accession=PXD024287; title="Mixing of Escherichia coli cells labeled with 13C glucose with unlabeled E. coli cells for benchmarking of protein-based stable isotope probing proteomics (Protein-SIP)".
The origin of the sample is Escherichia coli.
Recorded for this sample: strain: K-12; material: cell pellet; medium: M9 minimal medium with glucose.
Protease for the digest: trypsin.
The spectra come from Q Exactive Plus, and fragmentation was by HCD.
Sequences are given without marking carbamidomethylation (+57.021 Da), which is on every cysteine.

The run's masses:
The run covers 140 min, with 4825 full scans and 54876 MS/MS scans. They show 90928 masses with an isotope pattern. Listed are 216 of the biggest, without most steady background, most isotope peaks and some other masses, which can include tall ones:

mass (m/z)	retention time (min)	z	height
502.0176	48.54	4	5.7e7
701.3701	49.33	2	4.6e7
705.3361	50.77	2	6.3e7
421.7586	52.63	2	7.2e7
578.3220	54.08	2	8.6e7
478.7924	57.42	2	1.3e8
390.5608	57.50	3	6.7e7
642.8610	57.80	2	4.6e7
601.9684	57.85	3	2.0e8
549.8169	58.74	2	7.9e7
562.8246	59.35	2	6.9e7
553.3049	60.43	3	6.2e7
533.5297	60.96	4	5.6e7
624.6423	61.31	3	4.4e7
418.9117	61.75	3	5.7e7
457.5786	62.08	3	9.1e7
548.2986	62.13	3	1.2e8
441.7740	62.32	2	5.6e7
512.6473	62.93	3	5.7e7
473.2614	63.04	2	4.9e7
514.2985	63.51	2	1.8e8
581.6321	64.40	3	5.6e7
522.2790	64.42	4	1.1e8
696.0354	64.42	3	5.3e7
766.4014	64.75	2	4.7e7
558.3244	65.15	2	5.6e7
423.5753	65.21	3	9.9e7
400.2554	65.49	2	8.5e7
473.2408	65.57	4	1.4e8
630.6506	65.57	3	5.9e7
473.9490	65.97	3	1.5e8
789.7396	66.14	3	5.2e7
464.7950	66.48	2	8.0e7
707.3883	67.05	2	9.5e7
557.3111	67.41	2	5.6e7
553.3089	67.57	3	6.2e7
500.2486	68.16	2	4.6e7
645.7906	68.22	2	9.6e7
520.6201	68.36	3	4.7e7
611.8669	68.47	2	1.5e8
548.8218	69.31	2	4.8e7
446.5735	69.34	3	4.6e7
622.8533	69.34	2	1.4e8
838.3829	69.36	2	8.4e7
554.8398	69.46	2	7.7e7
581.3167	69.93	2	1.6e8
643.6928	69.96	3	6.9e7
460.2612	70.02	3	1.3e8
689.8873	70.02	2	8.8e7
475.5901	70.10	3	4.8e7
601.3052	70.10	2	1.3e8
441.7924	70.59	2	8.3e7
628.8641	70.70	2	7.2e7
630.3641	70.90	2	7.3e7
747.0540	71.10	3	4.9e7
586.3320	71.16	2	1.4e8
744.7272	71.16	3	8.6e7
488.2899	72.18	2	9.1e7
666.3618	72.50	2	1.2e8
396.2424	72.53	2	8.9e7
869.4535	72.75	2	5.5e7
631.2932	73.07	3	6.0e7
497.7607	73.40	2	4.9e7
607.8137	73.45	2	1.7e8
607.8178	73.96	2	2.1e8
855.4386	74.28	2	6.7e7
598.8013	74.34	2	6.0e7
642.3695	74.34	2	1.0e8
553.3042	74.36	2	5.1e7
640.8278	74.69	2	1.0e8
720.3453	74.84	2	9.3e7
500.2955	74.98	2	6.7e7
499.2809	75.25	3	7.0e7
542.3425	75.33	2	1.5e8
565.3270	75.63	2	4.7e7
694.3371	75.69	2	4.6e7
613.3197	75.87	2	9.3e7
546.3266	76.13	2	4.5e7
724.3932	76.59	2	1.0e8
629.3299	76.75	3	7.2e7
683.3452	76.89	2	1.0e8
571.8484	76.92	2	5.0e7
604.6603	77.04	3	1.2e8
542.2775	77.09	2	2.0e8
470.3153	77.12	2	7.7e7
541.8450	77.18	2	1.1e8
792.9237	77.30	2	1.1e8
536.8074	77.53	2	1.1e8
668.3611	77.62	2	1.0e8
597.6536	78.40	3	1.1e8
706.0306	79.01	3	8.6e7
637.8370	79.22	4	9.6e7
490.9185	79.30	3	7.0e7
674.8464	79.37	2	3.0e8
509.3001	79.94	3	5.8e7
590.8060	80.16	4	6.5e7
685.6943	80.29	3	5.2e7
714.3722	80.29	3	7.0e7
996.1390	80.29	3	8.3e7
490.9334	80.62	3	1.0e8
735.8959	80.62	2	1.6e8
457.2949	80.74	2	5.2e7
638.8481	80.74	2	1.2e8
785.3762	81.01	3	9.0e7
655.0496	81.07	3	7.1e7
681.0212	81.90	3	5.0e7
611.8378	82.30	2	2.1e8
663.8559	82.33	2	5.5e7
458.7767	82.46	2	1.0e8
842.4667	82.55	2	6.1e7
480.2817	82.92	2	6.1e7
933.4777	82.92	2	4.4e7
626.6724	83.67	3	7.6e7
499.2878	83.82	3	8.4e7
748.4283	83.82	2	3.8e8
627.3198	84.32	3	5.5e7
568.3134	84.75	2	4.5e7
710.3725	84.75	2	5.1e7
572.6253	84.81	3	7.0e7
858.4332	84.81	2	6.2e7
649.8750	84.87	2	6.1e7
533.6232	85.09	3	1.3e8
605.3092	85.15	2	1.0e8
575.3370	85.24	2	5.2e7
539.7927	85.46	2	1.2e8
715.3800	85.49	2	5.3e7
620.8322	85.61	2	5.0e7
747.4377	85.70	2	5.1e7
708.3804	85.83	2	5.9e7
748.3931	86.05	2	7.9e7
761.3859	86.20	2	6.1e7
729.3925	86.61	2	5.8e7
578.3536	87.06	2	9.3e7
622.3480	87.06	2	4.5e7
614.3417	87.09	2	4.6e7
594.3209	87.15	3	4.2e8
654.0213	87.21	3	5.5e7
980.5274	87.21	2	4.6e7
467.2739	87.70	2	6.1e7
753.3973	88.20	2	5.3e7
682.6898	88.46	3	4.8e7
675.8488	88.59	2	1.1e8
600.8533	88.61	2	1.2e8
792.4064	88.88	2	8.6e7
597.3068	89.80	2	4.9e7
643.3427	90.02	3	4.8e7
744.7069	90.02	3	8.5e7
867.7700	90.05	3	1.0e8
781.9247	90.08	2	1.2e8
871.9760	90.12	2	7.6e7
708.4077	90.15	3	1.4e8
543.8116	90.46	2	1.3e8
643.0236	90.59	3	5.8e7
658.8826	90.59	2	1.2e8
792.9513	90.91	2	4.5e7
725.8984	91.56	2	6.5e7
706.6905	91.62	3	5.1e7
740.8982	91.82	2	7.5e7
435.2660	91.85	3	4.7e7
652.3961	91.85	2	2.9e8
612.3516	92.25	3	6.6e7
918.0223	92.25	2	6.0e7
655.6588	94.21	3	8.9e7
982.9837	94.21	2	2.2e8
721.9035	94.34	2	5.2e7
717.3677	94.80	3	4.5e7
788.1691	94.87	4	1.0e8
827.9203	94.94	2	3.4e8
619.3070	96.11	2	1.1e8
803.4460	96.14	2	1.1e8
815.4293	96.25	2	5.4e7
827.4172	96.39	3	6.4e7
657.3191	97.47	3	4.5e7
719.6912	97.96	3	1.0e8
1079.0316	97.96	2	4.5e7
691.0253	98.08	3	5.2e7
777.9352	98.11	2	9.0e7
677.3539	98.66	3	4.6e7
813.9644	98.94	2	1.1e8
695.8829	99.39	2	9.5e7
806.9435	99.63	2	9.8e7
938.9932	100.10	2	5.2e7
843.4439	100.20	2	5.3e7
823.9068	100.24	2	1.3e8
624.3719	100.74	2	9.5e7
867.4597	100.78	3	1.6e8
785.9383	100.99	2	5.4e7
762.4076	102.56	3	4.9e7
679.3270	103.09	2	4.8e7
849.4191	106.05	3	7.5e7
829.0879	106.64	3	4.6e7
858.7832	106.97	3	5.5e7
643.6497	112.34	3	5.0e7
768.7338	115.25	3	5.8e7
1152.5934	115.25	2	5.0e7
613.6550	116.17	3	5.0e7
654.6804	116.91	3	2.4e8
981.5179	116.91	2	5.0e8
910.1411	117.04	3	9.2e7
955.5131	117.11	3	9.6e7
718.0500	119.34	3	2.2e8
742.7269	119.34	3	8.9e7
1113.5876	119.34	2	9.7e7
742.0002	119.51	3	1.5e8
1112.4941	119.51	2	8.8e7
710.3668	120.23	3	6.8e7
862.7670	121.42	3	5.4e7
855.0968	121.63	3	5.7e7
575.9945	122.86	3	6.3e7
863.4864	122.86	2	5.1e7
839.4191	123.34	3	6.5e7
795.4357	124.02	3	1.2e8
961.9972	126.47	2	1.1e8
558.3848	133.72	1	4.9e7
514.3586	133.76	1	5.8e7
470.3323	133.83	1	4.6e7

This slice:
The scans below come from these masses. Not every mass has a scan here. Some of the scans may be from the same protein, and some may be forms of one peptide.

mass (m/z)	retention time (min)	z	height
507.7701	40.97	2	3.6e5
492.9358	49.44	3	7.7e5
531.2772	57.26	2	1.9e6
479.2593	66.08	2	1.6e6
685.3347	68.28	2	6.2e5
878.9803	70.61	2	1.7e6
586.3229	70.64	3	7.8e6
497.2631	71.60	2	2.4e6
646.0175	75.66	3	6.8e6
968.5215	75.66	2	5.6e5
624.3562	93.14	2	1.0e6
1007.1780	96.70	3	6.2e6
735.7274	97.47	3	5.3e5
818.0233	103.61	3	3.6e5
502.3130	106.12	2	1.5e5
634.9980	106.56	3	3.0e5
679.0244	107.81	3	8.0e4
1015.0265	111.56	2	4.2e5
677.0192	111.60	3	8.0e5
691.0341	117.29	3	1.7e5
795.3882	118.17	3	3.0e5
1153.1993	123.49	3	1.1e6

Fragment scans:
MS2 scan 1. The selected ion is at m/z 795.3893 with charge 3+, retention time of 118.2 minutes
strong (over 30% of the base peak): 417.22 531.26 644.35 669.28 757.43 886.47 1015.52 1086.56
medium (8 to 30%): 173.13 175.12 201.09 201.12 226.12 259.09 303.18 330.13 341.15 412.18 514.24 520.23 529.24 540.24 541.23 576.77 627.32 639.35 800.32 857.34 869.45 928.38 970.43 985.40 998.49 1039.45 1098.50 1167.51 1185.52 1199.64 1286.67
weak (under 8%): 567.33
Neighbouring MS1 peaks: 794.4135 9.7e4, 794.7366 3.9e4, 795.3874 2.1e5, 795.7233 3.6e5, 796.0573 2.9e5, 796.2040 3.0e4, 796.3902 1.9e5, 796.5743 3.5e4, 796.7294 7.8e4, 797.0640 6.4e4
Matched peaks: 173.13 [IS-28 internal], 175.12 [y1], 201.09 [AE internal], 201.12 [IS internal], 226.12 [b3], 259.09 [EE internal], 303.18 [y3], 330.13 [AEE internal], 341.15 [PQD internal], 412.18 [APQD internal], 417.22 [y4], 514.24 [y5-17], 531.26 [y5], 540.24 [b6], 541.23 [PQDAE internal], 627.32 [y6-17], 644.35 [y6], 669.28 [b7], 757.43 [y7], 869.45 [y8-17], 886.47 [y8], 928.38 [b9], 985.40 [b10], 998.49 [y9-17], 1015.52 [y9], 1086.56 [y10], 1098.50 [b11], 1167.51 [b12-18], 1185.52 [b12], 1199.64 [y11], 1286.67 [y12]
Proposed sequence: GAPQDAEQMGISLAEELLNNGAR (very high)
Source protein: Porphobilinogen deaminase (hemC, Q8XAP3)

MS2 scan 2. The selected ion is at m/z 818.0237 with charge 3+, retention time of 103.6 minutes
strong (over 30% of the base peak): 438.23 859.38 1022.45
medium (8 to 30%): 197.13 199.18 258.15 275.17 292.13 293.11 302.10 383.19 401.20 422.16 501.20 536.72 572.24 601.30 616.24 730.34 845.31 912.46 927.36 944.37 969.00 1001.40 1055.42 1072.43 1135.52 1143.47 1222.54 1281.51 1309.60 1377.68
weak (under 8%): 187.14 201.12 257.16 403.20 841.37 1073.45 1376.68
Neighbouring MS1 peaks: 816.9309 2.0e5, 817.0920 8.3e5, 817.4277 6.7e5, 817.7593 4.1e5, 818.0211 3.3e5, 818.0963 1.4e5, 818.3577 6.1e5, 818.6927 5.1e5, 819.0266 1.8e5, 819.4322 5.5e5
Matched peaks: 201.12 [SI internal], 257.16 [y2-18], 258.15 [y2-17], 275.17 [y2], 292.13 [YQ internal], 293.11 [YE internal], 302.10 [b3], 422.16 [YEE internal], 438.23 [y3], 601.30 [y4], 616.24 [b5], 730.34 [y5], 841.37 [y6-18], 845.31 [b7], 859.38 [y6], 927.36 [b8-17], 944.37 [b8], 1001.40 [b9], 1022.45 [y7], 1055.42 [b10-17], 1072.43 [b10], 1135.52 [y8], 1143.47 [b11], 1309.60 [y10]
Proposed sequence: N(deam)GEWQNDVGAASSIYEEYYQK (high)
Source protein: Spermidine/putrescine-binding periplasmic protein (potD, P0AFK9)

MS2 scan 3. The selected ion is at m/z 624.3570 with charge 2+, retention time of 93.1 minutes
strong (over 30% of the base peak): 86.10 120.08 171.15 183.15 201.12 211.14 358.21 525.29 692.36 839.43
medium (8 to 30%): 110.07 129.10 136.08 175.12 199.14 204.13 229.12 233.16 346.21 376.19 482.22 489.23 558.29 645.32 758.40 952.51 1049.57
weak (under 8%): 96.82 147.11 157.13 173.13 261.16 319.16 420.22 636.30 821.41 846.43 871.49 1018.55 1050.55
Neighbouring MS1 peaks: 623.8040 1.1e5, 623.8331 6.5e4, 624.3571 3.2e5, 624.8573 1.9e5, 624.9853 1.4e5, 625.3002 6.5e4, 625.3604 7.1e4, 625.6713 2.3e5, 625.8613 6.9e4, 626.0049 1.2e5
Matched peaks: 86.10 [Imm-L/I], 120.08 [Imm-F], 129.10 [y1-18], 136.08 [Imm-Y], 147.11 [y1], 171.15 [a2], 183.15 [PL-28 internal], 199.14 [b2], 204.13 [y2], 211.14 [PL internal], 233.16 [LF-28 internal], 261.16 [LF internal], 319.16 [y3], 358.21 [PLF internal], 420.22 [y7^2], 482.22 [y4], 489.23 [PIYD internal], 525.29 [y9^2], 692.36 [y6], 821.41 [y7-18], 839.43 [y7], 952.51 [y8], 1049.57 [y9]
Proposed sequence: VVPLFPIYDGK (very high)
Source protein: Lipid A biosynthesis myristoyltransferase (lpxM, P24205)

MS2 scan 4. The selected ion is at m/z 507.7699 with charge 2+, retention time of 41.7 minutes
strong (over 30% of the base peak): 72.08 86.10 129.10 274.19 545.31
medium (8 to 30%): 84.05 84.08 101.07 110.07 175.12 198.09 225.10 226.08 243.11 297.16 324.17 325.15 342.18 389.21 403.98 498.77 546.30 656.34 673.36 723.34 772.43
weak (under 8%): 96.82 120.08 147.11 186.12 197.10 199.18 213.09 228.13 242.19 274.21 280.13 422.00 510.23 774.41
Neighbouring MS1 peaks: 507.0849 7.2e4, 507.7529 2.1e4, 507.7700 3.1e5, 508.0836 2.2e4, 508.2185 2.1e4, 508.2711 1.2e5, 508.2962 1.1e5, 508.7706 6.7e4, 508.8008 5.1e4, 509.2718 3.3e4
Matched peaks: 72.08 [Imm-V], 84.05 [Imm-Q-17], 101.07 [a1], 175.12 [y1], 225.10 [b2-18], 226.08 [b2-17], 228.13 [VQ internal], 243.11 [b2], 274.19 [y2], 324.17 [b3-18], 325.15 [b3-17], 342.18 [b3], 389.21 [y3], 498.77 [p-18^2], 510.23 [b5-17], 545.31 [y5], 656.34 [y6-17], 673.36 [y6], 723.34 [b7-18], 772.43 [y7]
Proposed sequence: QNVQGVDVR (very high)
Source protein: L-cystine-binding protein TcyJ (tcyJ, P0AEM9)

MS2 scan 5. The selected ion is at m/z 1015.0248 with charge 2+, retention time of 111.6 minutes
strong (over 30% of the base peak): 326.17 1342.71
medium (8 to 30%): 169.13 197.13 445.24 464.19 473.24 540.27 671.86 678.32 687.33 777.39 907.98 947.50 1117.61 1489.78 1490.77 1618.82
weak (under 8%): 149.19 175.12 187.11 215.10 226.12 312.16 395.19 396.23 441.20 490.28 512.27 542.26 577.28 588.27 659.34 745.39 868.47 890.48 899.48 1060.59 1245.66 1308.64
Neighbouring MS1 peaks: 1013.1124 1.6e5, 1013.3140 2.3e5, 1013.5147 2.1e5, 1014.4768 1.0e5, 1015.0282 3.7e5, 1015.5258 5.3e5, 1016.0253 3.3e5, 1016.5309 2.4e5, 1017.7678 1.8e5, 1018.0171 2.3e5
Matched peaks: 169.13 [VP-28 internal], 175.12 [y1], 187.11 [a2], 197.13 [VP internal], 215.10 [b2], 226.12 [PQ internal], 312.16 [b3], 326.17 [PVE internal], 396.23 [PQGL internal], 464.19 [y3], 473.24 [PVEF internal], 512.27 [a5], 540.27 [b5], 577.28 [y4], 659.34 [a6], 671.86 [y12^2], 678.32 [y5], 687.33 [b6], 745.39 [y13^2], 777.39 [y6], 890.48 [y7], 899.48 [y16-17^2], 907.98 [y16^2], 947.50 [y8], 1060.59 [y9], 1117.61 [y10], 1245.66 [y11], 1342.71 [y12], 1489.78 [y13], 1618.82 [y14]
Proposed sequence: DVPVEFPQGLGLVTICER (very high)
Source protein: Porphobilinogen deaminase (hemC, Q8XAP3)

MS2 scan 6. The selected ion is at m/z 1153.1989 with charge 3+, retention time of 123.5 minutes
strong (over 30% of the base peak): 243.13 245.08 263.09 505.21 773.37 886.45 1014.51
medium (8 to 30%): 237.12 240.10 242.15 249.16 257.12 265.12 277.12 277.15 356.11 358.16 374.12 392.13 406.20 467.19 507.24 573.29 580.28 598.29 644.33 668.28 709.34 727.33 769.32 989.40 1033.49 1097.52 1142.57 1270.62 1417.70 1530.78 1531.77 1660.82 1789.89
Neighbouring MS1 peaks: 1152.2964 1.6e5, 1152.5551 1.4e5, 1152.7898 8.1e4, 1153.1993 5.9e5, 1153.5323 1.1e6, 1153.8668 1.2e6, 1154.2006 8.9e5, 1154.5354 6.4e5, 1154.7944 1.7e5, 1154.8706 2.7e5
Matched peaks: 237.12 [YT-28 internal], 242.15 [LQ internal], 243.13 [EL internal], 245.08 [y2-18], 249.16 [LY-28 internal], 257.12 [QQ internal], 263.09 [y2], 265.12 [YT internal], 277.12 [EF internal], 277.15 [LY internal], 358.16 [LED internal], 374.12 [y3-18], 392.13 [y3], 505.21 [y4], 507.24 [TYLE internal], 573.29 [b5], 644.33 [b6], 668.28 [y5], 769.32 [y6], 773.37 [b7], 886.45 [b8], 989.40 [y8], 1014.51 [b9], 1142.57 [b10], 1270.62 [b11], 1417.70 [b12], 1530.78 [b13]
Proposed sequence: KTDLDAELQQQFLEEFEAGLYGYTYLEDE (very high)
Source protein: Biosynthetic arginine decarboxylase (speA, Q8XCX9)

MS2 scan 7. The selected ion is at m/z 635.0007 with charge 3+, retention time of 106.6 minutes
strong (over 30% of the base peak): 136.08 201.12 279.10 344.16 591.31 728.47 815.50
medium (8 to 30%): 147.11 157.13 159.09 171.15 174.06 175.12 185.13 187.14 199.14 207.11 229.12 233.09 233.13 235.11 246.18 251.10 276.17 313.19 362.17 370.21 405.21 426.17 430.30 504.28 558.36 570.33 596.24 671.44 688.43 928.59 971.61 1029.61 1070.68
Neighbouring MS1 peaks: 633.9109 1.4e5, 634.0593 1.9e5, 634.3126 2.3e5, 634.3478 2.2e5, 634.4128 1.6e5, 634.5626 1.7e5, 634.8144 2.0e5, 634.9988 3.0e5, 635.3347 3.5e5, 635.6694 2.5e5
Matched peaks: 136.08 [Imm-Y], 147.11 [y1], 157.13 [AL-28 internal], 185.13 [AL internal], 201.12 [IS internal], 207.11 [FS-28 internal], 235.11 [FS internal], 246.18 [y2], 251.10 [a2], 279.10 [b2], 313.19 [IQA internal], 344.16 [TPY-18 internal], 362.17 [TPY internal], 370.21 [GIQA internal], 426.17 [b3], 430.30 [y4], 558.36 [y5], 596.24 [b5-18], 671.44 [y6], 728.47 [y7], 815.50 [y8], 928.59 [y9]
Proposed sequence: YDFSTPYTISGIQALVK (very high)
Source protein: L-cystine-binding protein TcyJ (tcyJ, P0AEM9)

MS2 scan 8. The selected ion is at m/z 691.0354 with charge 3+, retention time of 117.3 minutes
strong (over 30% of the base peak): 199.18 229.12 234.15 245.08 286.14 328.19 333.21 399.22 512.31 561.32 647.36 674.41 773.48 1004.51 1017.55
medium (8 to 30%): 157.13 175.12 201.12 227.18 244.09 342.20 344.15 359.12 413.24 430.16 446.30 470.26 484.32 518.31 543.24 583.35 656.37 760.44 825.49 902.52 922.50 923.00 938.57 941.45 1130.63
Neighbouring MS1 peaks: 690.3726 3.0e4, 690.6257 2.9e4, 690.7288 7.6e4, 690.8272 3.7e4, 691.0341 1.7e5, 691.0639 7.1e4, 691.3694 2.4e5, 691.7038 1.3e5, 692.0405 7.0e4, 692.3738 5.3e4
Matched peaks: 201.12 [a2], 229.12 [b2], 234.15 [y2], 244.09 [DQ internal], 245.08 [DE internal], 286.14 [DVA internal], 328.19 [b3], 333.21 [y3], 342.20 [EVI internal], 344.15 [DEV internal], 359.12 [DDQ internal], 399.22 [b4], 430.16 [ADDQ internal], 446.30 [y4], 484.32 [a5], 512.31 [b5], 561.32 [y5], 583.35 [b6], 674.41 [y6], 773.48 [y7], 902.52 [y8], 941.45 [b9], 1017.55 [y9], 1130.63 [y10]
Proposed sequence: IDVAIADDQLDEVIDIVSK (high)
Source protein: Nitrogen regulatory protein GlnK (glnK, P0AC57)
Probably mixed in: LLALREELKDELEIVMR [z=3] - 175.12 [y1], 227.18 [b2], 518.31 [y4], 647.36 [y5], 760.44 [y6], 938.57 [b8], 1004.51 [y8]

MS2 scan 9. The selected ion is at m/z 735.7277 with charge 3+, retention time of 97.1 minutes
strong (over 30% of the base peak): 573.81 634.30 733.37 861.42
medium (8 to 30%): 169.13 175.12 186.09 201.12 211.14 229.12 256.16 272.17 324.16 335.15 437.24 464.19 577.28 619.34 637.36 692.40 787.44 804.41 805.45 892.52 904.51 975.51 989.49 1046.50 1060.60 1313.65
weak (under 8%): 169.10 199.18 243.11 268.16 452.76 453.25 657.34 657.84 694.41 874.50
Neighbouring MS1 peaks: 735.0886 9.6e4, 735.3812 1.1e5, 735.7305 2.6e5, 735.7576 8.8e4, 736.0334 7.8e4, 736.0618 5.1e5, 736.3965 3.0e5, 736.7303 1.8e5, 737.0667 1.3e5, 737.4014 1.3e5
Matched peaks: 169.10 [PA internal], 175.12 [y1], 186.09 [GQ internal], 201.12 [IS internal], 211.14 [LP internal], 243.11 [GQG internal], 256.16 [b3], 268.16 [PAV internal], 324.16 [PPE internal], 335.15 [y2], 437.24 [LPPE internal], 464.19 [y3], 577.28 [y4], 634.30 [y5], 637.36 [PPEISL internal], 657.34 [y13^2], 657.84 [y13^2+i], 692.40 [b7], 733.37 [y6], 804.41 [y7], 861.42 [y8], 874.50 [b9-18], 892.52 [b9], 975.51 [y19^2], 989.49 [y9], 1046.50 [y10], 1060.60 [b11], 1313.65 [y13]
Proposed sequence: AALPPEISLPAVGQGAVGIECR (very high)
Source protein: Porphobilinogen deaminase (hemC, Q8XAP3)

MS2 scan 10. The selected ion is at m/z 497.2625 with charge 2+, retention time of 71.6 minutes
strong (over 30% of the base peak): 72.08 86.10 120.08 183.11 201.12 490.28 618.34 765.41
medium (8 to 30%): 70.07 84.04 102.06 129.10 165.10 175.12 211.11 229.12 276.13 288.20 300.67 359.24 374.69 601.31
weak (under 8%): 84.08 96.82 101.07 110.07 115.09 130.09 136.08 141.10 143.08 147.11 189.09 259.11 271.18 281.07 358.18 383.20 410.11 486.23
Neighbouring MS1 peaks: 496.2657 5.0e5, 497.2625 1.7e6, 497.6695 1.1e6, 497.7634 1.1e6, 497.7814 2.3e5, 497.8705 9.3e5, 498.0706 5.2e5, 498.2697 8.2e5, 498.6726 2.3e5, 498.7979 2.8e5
Matched peaks: 72.08 [Imm-V], 84.04 [Imm-E-18], 86.10 [Imm-L/I], 101.07 [Imm-Q], 102.06 [a1], 120.08 [Imm-F], 175.12 [y1], 201.12 [a2], 211.11 [b2-18], 229.12 [b2], 271.18 [y2-17], 276.13 [FQ internal], 288.20 [y2], 358.18 [b3-18], 359.24 [y3], 374.69 [y6-17^2], 383.20 [y6^2], 486.23 [b4-18], 490.28 [y4], 601.31 [y5-17], 618.34 [y5], 765.41 [y6]
Proposed sequence: EVFQMALR (very high)
Source protein: Spermidine/putrescine-binding periplasmic protein (potD, P0AFK9)

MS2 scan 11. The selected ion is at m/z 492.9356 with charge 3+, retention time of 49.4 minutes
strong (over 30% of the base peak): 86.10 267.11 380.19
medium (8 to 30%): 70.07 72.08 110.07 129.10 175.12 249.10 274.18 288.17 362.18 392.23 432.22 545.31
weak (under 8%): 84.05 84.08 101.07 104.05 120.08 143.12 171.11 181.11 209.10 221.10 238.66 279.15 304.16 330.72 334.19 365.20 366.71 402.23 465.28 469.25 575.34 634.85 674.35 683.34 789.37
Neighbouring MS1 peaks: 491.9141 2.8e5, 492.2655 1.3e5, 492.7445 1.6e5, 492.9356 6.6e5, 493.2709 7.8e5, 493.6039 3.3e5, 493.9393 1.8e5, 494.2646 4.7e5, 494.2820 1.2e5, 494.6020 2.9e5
Matched peaks: 70.07 [Imm-P], 84.05 [Imm-E-18], 86.10 [Imm-L/I], 101.07 [Imm-Q], 110.07 [Imm-H], 175.12 [y1], 181.11 [a2], 209.10 [b2], 288.17 [b5^2], 304.16 [y2], 365.20 [b3], 402.23 [b7^2], 432.22 [y3], 469.25 [y11^3], 545.31 [y4], 575.34 [b5], 634.85 [y10^2], 674.35 [y5], 789.37 [y6]
Proposed sequence: AHRPIIDELQER (very high)
Source protein: Biosynthetic arginine decarboxylase (speA, Q8XCX9)

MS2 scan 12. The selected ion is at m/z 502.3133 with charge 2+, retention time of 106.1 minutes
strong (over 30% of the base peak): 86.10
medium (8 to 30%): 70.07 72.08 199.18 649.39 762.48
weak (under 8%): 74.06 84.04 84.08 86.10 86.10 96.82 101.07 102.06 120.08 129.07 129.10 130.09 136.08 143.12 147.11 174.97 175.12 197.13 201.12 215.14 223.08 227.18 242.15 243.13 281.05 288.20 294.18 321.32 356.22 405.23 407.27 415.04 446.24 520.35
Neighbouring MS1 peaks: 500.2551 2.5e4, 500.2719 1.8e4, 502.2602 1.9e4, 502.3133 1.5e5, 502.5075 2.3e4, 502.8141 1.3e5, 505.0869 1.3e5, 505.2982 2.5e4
Matched peaks: 84.04 [Imm-E-18], 84.08 [Imm-K-17], 86.10 [Imm-L/I], 101.07 [a2], 102.06 [Imm-E], 120.08 [Imm-F], 129.07 [b2], 129.10 [y1-18], 130.09 [y1-17], 147.11 [y1], 199.18 [II-28 internal], 215.14 [IE-28 internal], 227.18 [II internal], 242.15 [b3], 243.13 [IE internal], 294.18 [y2], 356.22 [IIE internal], 407.27 [y3], 520.35 [y4], 649.39 [y5], 762.48 [y6]
Proposed sequence: AGIIELLFK (very high)
Source protein: DNA topoisomerase 3 (topB, P14294)

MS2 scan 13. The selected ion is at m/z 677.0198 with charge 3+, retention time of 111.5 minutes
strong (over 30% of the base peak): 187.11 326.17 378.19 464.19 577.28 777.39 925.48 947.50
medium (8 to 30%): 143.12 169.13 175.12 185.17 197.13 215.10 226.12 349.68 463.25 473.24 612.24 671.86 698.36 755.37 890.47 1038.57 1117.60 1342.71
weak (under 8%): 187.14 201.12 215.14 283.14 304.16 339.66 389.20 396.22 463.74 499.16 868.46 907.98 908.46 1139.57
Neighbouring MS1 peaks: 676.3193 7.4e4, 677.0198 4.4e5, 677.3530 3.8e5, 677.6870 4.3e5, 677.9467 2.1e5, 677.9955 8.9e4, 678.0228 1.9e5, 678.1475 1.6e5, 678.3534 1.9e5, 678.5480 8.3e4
The same neutral mass as scan 5, in a different charge state and at about the same time. The peaks in common include scan 5's y4, y6, y7, y8, y10, y12, y12^2 and y16^2.
Matched peaks: 169.13 [VP-28 internal], 175.12 [y1], 187.11 [a2], 187.14 [TI-28 internal], 197.13 [VP internal], 201.12 [VT internal], 215.10 [b2], 215.14 [TI internal], 226.12 [PQ internal], 283.14 [PQG internal], 304.16 [y2], 326.17 [PVE internal], 339.66 [y5^2], 389.20 [y6^2], 396.22 [PQGL internal], 464.19 [y3], 473.24 [PVEF internal], 577.28 [y4], 671.86 [y12^2], 777.39 [y6], 890.47 [y7], 907.98 [y16^2], 947.50 [y8], 1117.60 [y10], 1139.57 [b11], 1342.71 [y12]
Proposed sequence: DVPVEFPQGLGLVTICER (very high)
Source protein: Porphobilinogen deaminase (hemC, Q8XAP3)

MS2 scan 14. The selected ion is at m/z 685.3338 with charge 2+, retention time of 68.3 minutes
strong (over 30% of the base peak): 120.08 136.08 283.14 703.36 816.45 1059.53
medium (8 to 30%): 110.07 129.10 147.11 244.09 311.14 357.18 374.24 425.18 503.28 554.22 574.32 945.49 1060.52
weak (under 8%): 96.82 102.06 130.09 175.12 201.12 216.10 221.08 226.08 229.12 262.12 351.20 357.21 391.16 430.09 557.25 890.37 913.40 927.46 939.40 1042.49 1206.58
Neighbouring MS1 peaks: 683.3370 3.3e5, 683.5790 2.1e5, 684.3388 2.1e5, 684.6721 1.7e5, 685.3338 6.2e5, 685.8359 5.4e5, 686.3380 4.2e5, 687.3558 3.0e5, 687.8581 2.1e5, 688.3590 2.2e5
Matched peaks: 102.06 [Imm-E], 120.08 [Imm-F], 129.10 [y1-18], 130.09 [y1-17], 136.08 [Imm-Y], 147.11 [y1], 216.10 [NE-28 internal], 226.08 [NE-18 internal], 244.09 [NE internal], 262.12 [FN internal], 283.14 [a2], 311.14 [b2], 357.18 [NEL internal], 357.21 [y3-17], 374.24 [y3], 391.16 [FNE internal], 425.18 [b3], 503.28 [y4], 554.22 [b4], 574.32 [y5], 703.36 [y6], 816.45 [y7], 945.49 [y8], 1059.53 [y9]
Proposed sequence: YFNELEAENIK (very high)
Source protein: Glucosamine-6-phosphate deaminase (nagB, P0A760)

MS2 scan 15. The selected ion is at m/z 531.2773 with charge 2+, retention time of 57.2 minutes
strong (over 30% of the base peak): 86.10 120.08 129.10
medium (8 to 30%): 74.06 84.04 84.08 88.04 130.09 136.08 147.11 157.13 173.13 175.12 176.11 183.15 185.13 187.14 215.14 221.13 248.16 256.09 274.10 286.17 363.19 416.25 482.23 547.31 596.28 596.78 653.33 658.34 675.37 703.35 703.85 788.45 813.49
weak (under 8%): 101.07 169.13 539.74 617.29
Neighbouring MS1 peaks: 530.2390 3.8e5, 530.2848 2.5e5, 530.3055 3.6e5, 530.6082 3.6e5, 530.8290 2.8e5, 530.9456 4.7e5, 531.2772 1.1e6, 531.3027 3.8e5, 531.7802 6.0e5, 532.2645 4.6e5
Matched peaks: 74.06 [Imm-T], 84.04 [Imm-E-18], 84.08 [Imm-K-17], 86.10 [Imm-L/I], 88.04 [a1], 101.07 [Imm-Q], 129.10 [y1-18], 130.09 [y1-17], 147.11 [y1], 256.09 [b3-18], 274.10 [b3], 363.19 [y3], 547.31 [y5], 658.34 [y6-17], 675.37 [y6], 788.45 [y7]
Proposed sequence: DGTLQALSEK (very high)
Source protein: L-cystine-binding protein TcyJ (tcyJ, P0AEM9)

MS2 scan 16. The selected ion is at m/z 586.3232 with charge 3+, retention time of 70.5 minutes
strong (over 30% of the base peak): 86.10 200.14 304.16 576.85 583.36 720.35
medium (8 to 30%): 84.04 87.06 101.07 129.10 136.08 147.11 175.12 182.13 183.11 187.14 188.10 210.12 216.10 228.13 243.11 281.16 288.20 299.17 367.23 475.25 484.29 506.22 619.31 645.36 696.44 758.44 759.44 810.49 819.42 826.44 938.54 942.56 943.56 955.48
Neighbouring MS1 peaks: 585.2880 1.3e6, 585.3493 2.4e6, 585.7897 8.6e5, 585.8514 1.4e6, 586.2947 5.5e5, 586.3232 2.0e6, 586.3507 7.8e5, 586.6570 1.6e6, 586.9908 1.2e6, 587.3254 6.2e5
Matched peaks: 84.04 [Imm-E-18], 86.10 [Imm-L/I], 87.06 [Imm-N], 101.07 [Imm-Q], 175.12 [y1], 243.11 [NQ internal], 304.16 [y2], 484.29 [b4], 506.22 [y4], 583.36 [b5], 619.31 [y5], 696.44 [b6], 720.35 [y6], 810.49 [b7], 819.42 [y7], 938.54 [b8]
Proposed sequence: RIDVVINQVTISDER (very high)
Source protein: L-cystine-binding protein TcyJ (tcyJ, P0AEM9)
Probably mixed in: QVAILAVAGAEK [z=2] - 147.11 [y1], 228.13 [b2], 299.17 [b3], 475.25 [y5], 645.36 [y7], 758.44 [y8], 942.56 [y10]

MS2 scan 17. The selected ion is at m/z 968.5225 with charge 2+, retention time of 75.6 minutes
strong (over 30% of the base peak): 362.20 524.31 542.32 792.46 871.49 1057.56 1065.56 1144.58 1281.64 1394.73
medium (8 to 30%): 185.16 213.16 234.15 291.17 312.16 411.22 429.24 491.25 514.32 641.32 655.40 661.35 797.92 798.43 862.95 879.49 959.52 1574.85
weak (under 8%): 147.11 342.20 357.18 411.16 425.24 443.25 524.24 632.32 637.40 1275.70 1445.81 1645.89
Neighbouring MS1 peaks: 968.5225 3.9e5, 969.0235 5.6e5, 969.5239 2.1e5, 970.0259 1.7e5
Matched peaks: 147.11 [y1], 185.16 [a2], 213.16 [b2], 234.15 [y2], 291.17 [y3], 342.20 [b3], 362.20 [y4], 411.16 [HSGE internal], 411.22 [b4-18], 429.24 [b4], 443.25 [IESL internal], 491.25 [y5], 514.32 [a5], 524.31 [b5-18], 542.32 [b5], 632.32 [y13-18^2], 637.40 [b6-18], 641.32 [y13^2], 655.40 [b6], 661.35 [y7], 792.46 [b7], 797.92 [y16^2], 798.43 [y16^2+i], 871.49 [y9], 879.49 [b8], 959.52 [p-18^2], 1057.56 [y11], 1065.56 [b10], 1144.58 [y12], 1275.70 [b12], 1281.64 [y13], 1394.73 [y14], 1445.81 [b14], 1574.85 [b15], 1645.89 [b16]
Proposed sequence: VIESLIHSGEPLGLEAGSK (very high)
Source protein: Biosynthetic arginine decarboxylase (speA, Q8XCX9)

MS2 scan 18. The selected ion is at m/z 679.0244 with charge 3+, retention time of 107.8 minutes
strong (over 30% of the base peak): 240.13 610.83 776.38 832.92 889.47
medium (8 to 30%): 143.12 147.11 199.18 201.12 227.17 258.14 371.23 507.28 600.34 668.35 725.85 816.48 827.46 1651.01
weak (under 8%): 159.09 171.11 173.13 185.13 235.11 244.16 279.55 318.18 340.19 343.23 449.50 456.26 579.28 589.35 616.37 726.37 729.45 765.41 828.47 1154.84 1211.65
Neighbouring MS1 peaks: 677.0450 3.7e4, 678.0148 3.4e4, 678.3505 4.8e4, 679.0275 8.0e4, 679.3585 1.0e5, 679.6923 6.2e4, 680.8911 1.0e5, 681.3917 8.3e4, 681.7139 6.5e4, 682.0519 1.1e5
Matched peaks: 173.13 [SL-28 internal], 185.13 [AL internal], 199.18 [LL-28 internal], 201.12 [SL internal], 227.17 [LL internal], 240.13 [b3-18], 258.14 [b3], 343.23 [a4], 371.23 [b4], 610.83 [y10^2], 668.35 [y11^2], 725.85 [y12^2], 765.41 [y6], 776.38 [y13^2], 832.92 [y14^2], 889.47 [y15^2]
Proposed sequence: GSLLLTDDAREVFQMALR (high)
Source protein: Spermidine/putrescine-binding periplasmic protein (potD, P0AFK9)

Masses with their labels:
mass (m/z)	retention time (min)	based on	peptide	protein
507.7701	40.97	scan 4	QNVQGVDVR	tcyJ
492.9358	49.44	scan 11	AHRPIIDELQER	speA
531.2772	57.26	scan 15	DGTLQALSEK	tcyJ
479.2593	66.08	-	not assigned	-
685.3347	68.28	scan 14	YFNELEAENIK	nagB
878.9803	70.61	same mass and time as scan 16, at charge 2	RIDVVINQVTISDER	tcyJ
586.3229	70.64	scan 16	RIDVVINQVTISDER	tcyJ
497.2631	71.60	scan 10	EVFQMALR	potD
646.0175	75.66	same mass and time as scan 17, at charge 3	VIESLIHSGEPLGLEAGSK	speA
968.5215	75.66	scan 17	VIESLIHSGEPLGLEAGSK	speA
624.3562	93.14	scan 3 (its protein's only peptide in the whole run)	VVPLFPIYDGK	lpxM (rests on one peptide)
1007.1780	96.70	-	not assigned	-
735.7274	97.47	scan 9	AALPPEISLPAVGQGAVGIECR	hemC
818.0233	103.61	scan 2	N(deam)GEWQNDVGAASSIYEEYYQK	potD
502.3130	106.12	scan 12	AGIIELLFK	topB
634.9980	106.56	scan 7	YDFSTPYTISGIQALVK	tcyJ
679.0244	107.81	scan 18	GSLLLTDDAREVFQMALR	potD
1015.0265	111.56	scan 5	DVPVEFPQGLGLVTICER	hemC
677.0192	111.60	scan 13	DVPVEFPQGLGLVTICER	hemC
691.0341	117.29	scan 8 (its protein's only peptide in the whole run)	IDVAIADDQLDEVIDIVSK	glnK (rests on one peptide)
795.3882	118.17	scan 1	GAPQDAEQMGISLAEELLNNGAR	hemC
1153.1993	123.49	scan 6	KTDLDAELQQQFLEEFEAGLYGYTYLEDE	speA

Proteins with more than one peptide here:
- Scans 1, 5, 9 and 13: 3 peptides of Porphobilinogen deaminase (hemC, Q8XAP3). These scans cover residues 84-101, 185-206 and 278-300 of its 313 residues.
- Scans 2, 10 and 18: 3 peptides of Spermidine/putrescine-binding periplasmic protein (potD, P0AFK9). These scans cover residues 161-178 and 323-343 of its 348 residues.
- Scans 4, 7, 15 and 16: 4 peptides of L-cystine-binding protein TcyJ (tcyJ, P0AEM9). These scans cover residues 100-114, 118-134, 166-174 and 249-258 of its 266 residues.
- Scans 6, 11 and 17: 3 peptides of Biosynthetic arginine decarboxylase (speA, Q8XCX9). These scans cover residues 134-152, 469-480 and 630-658 of its 658 residues.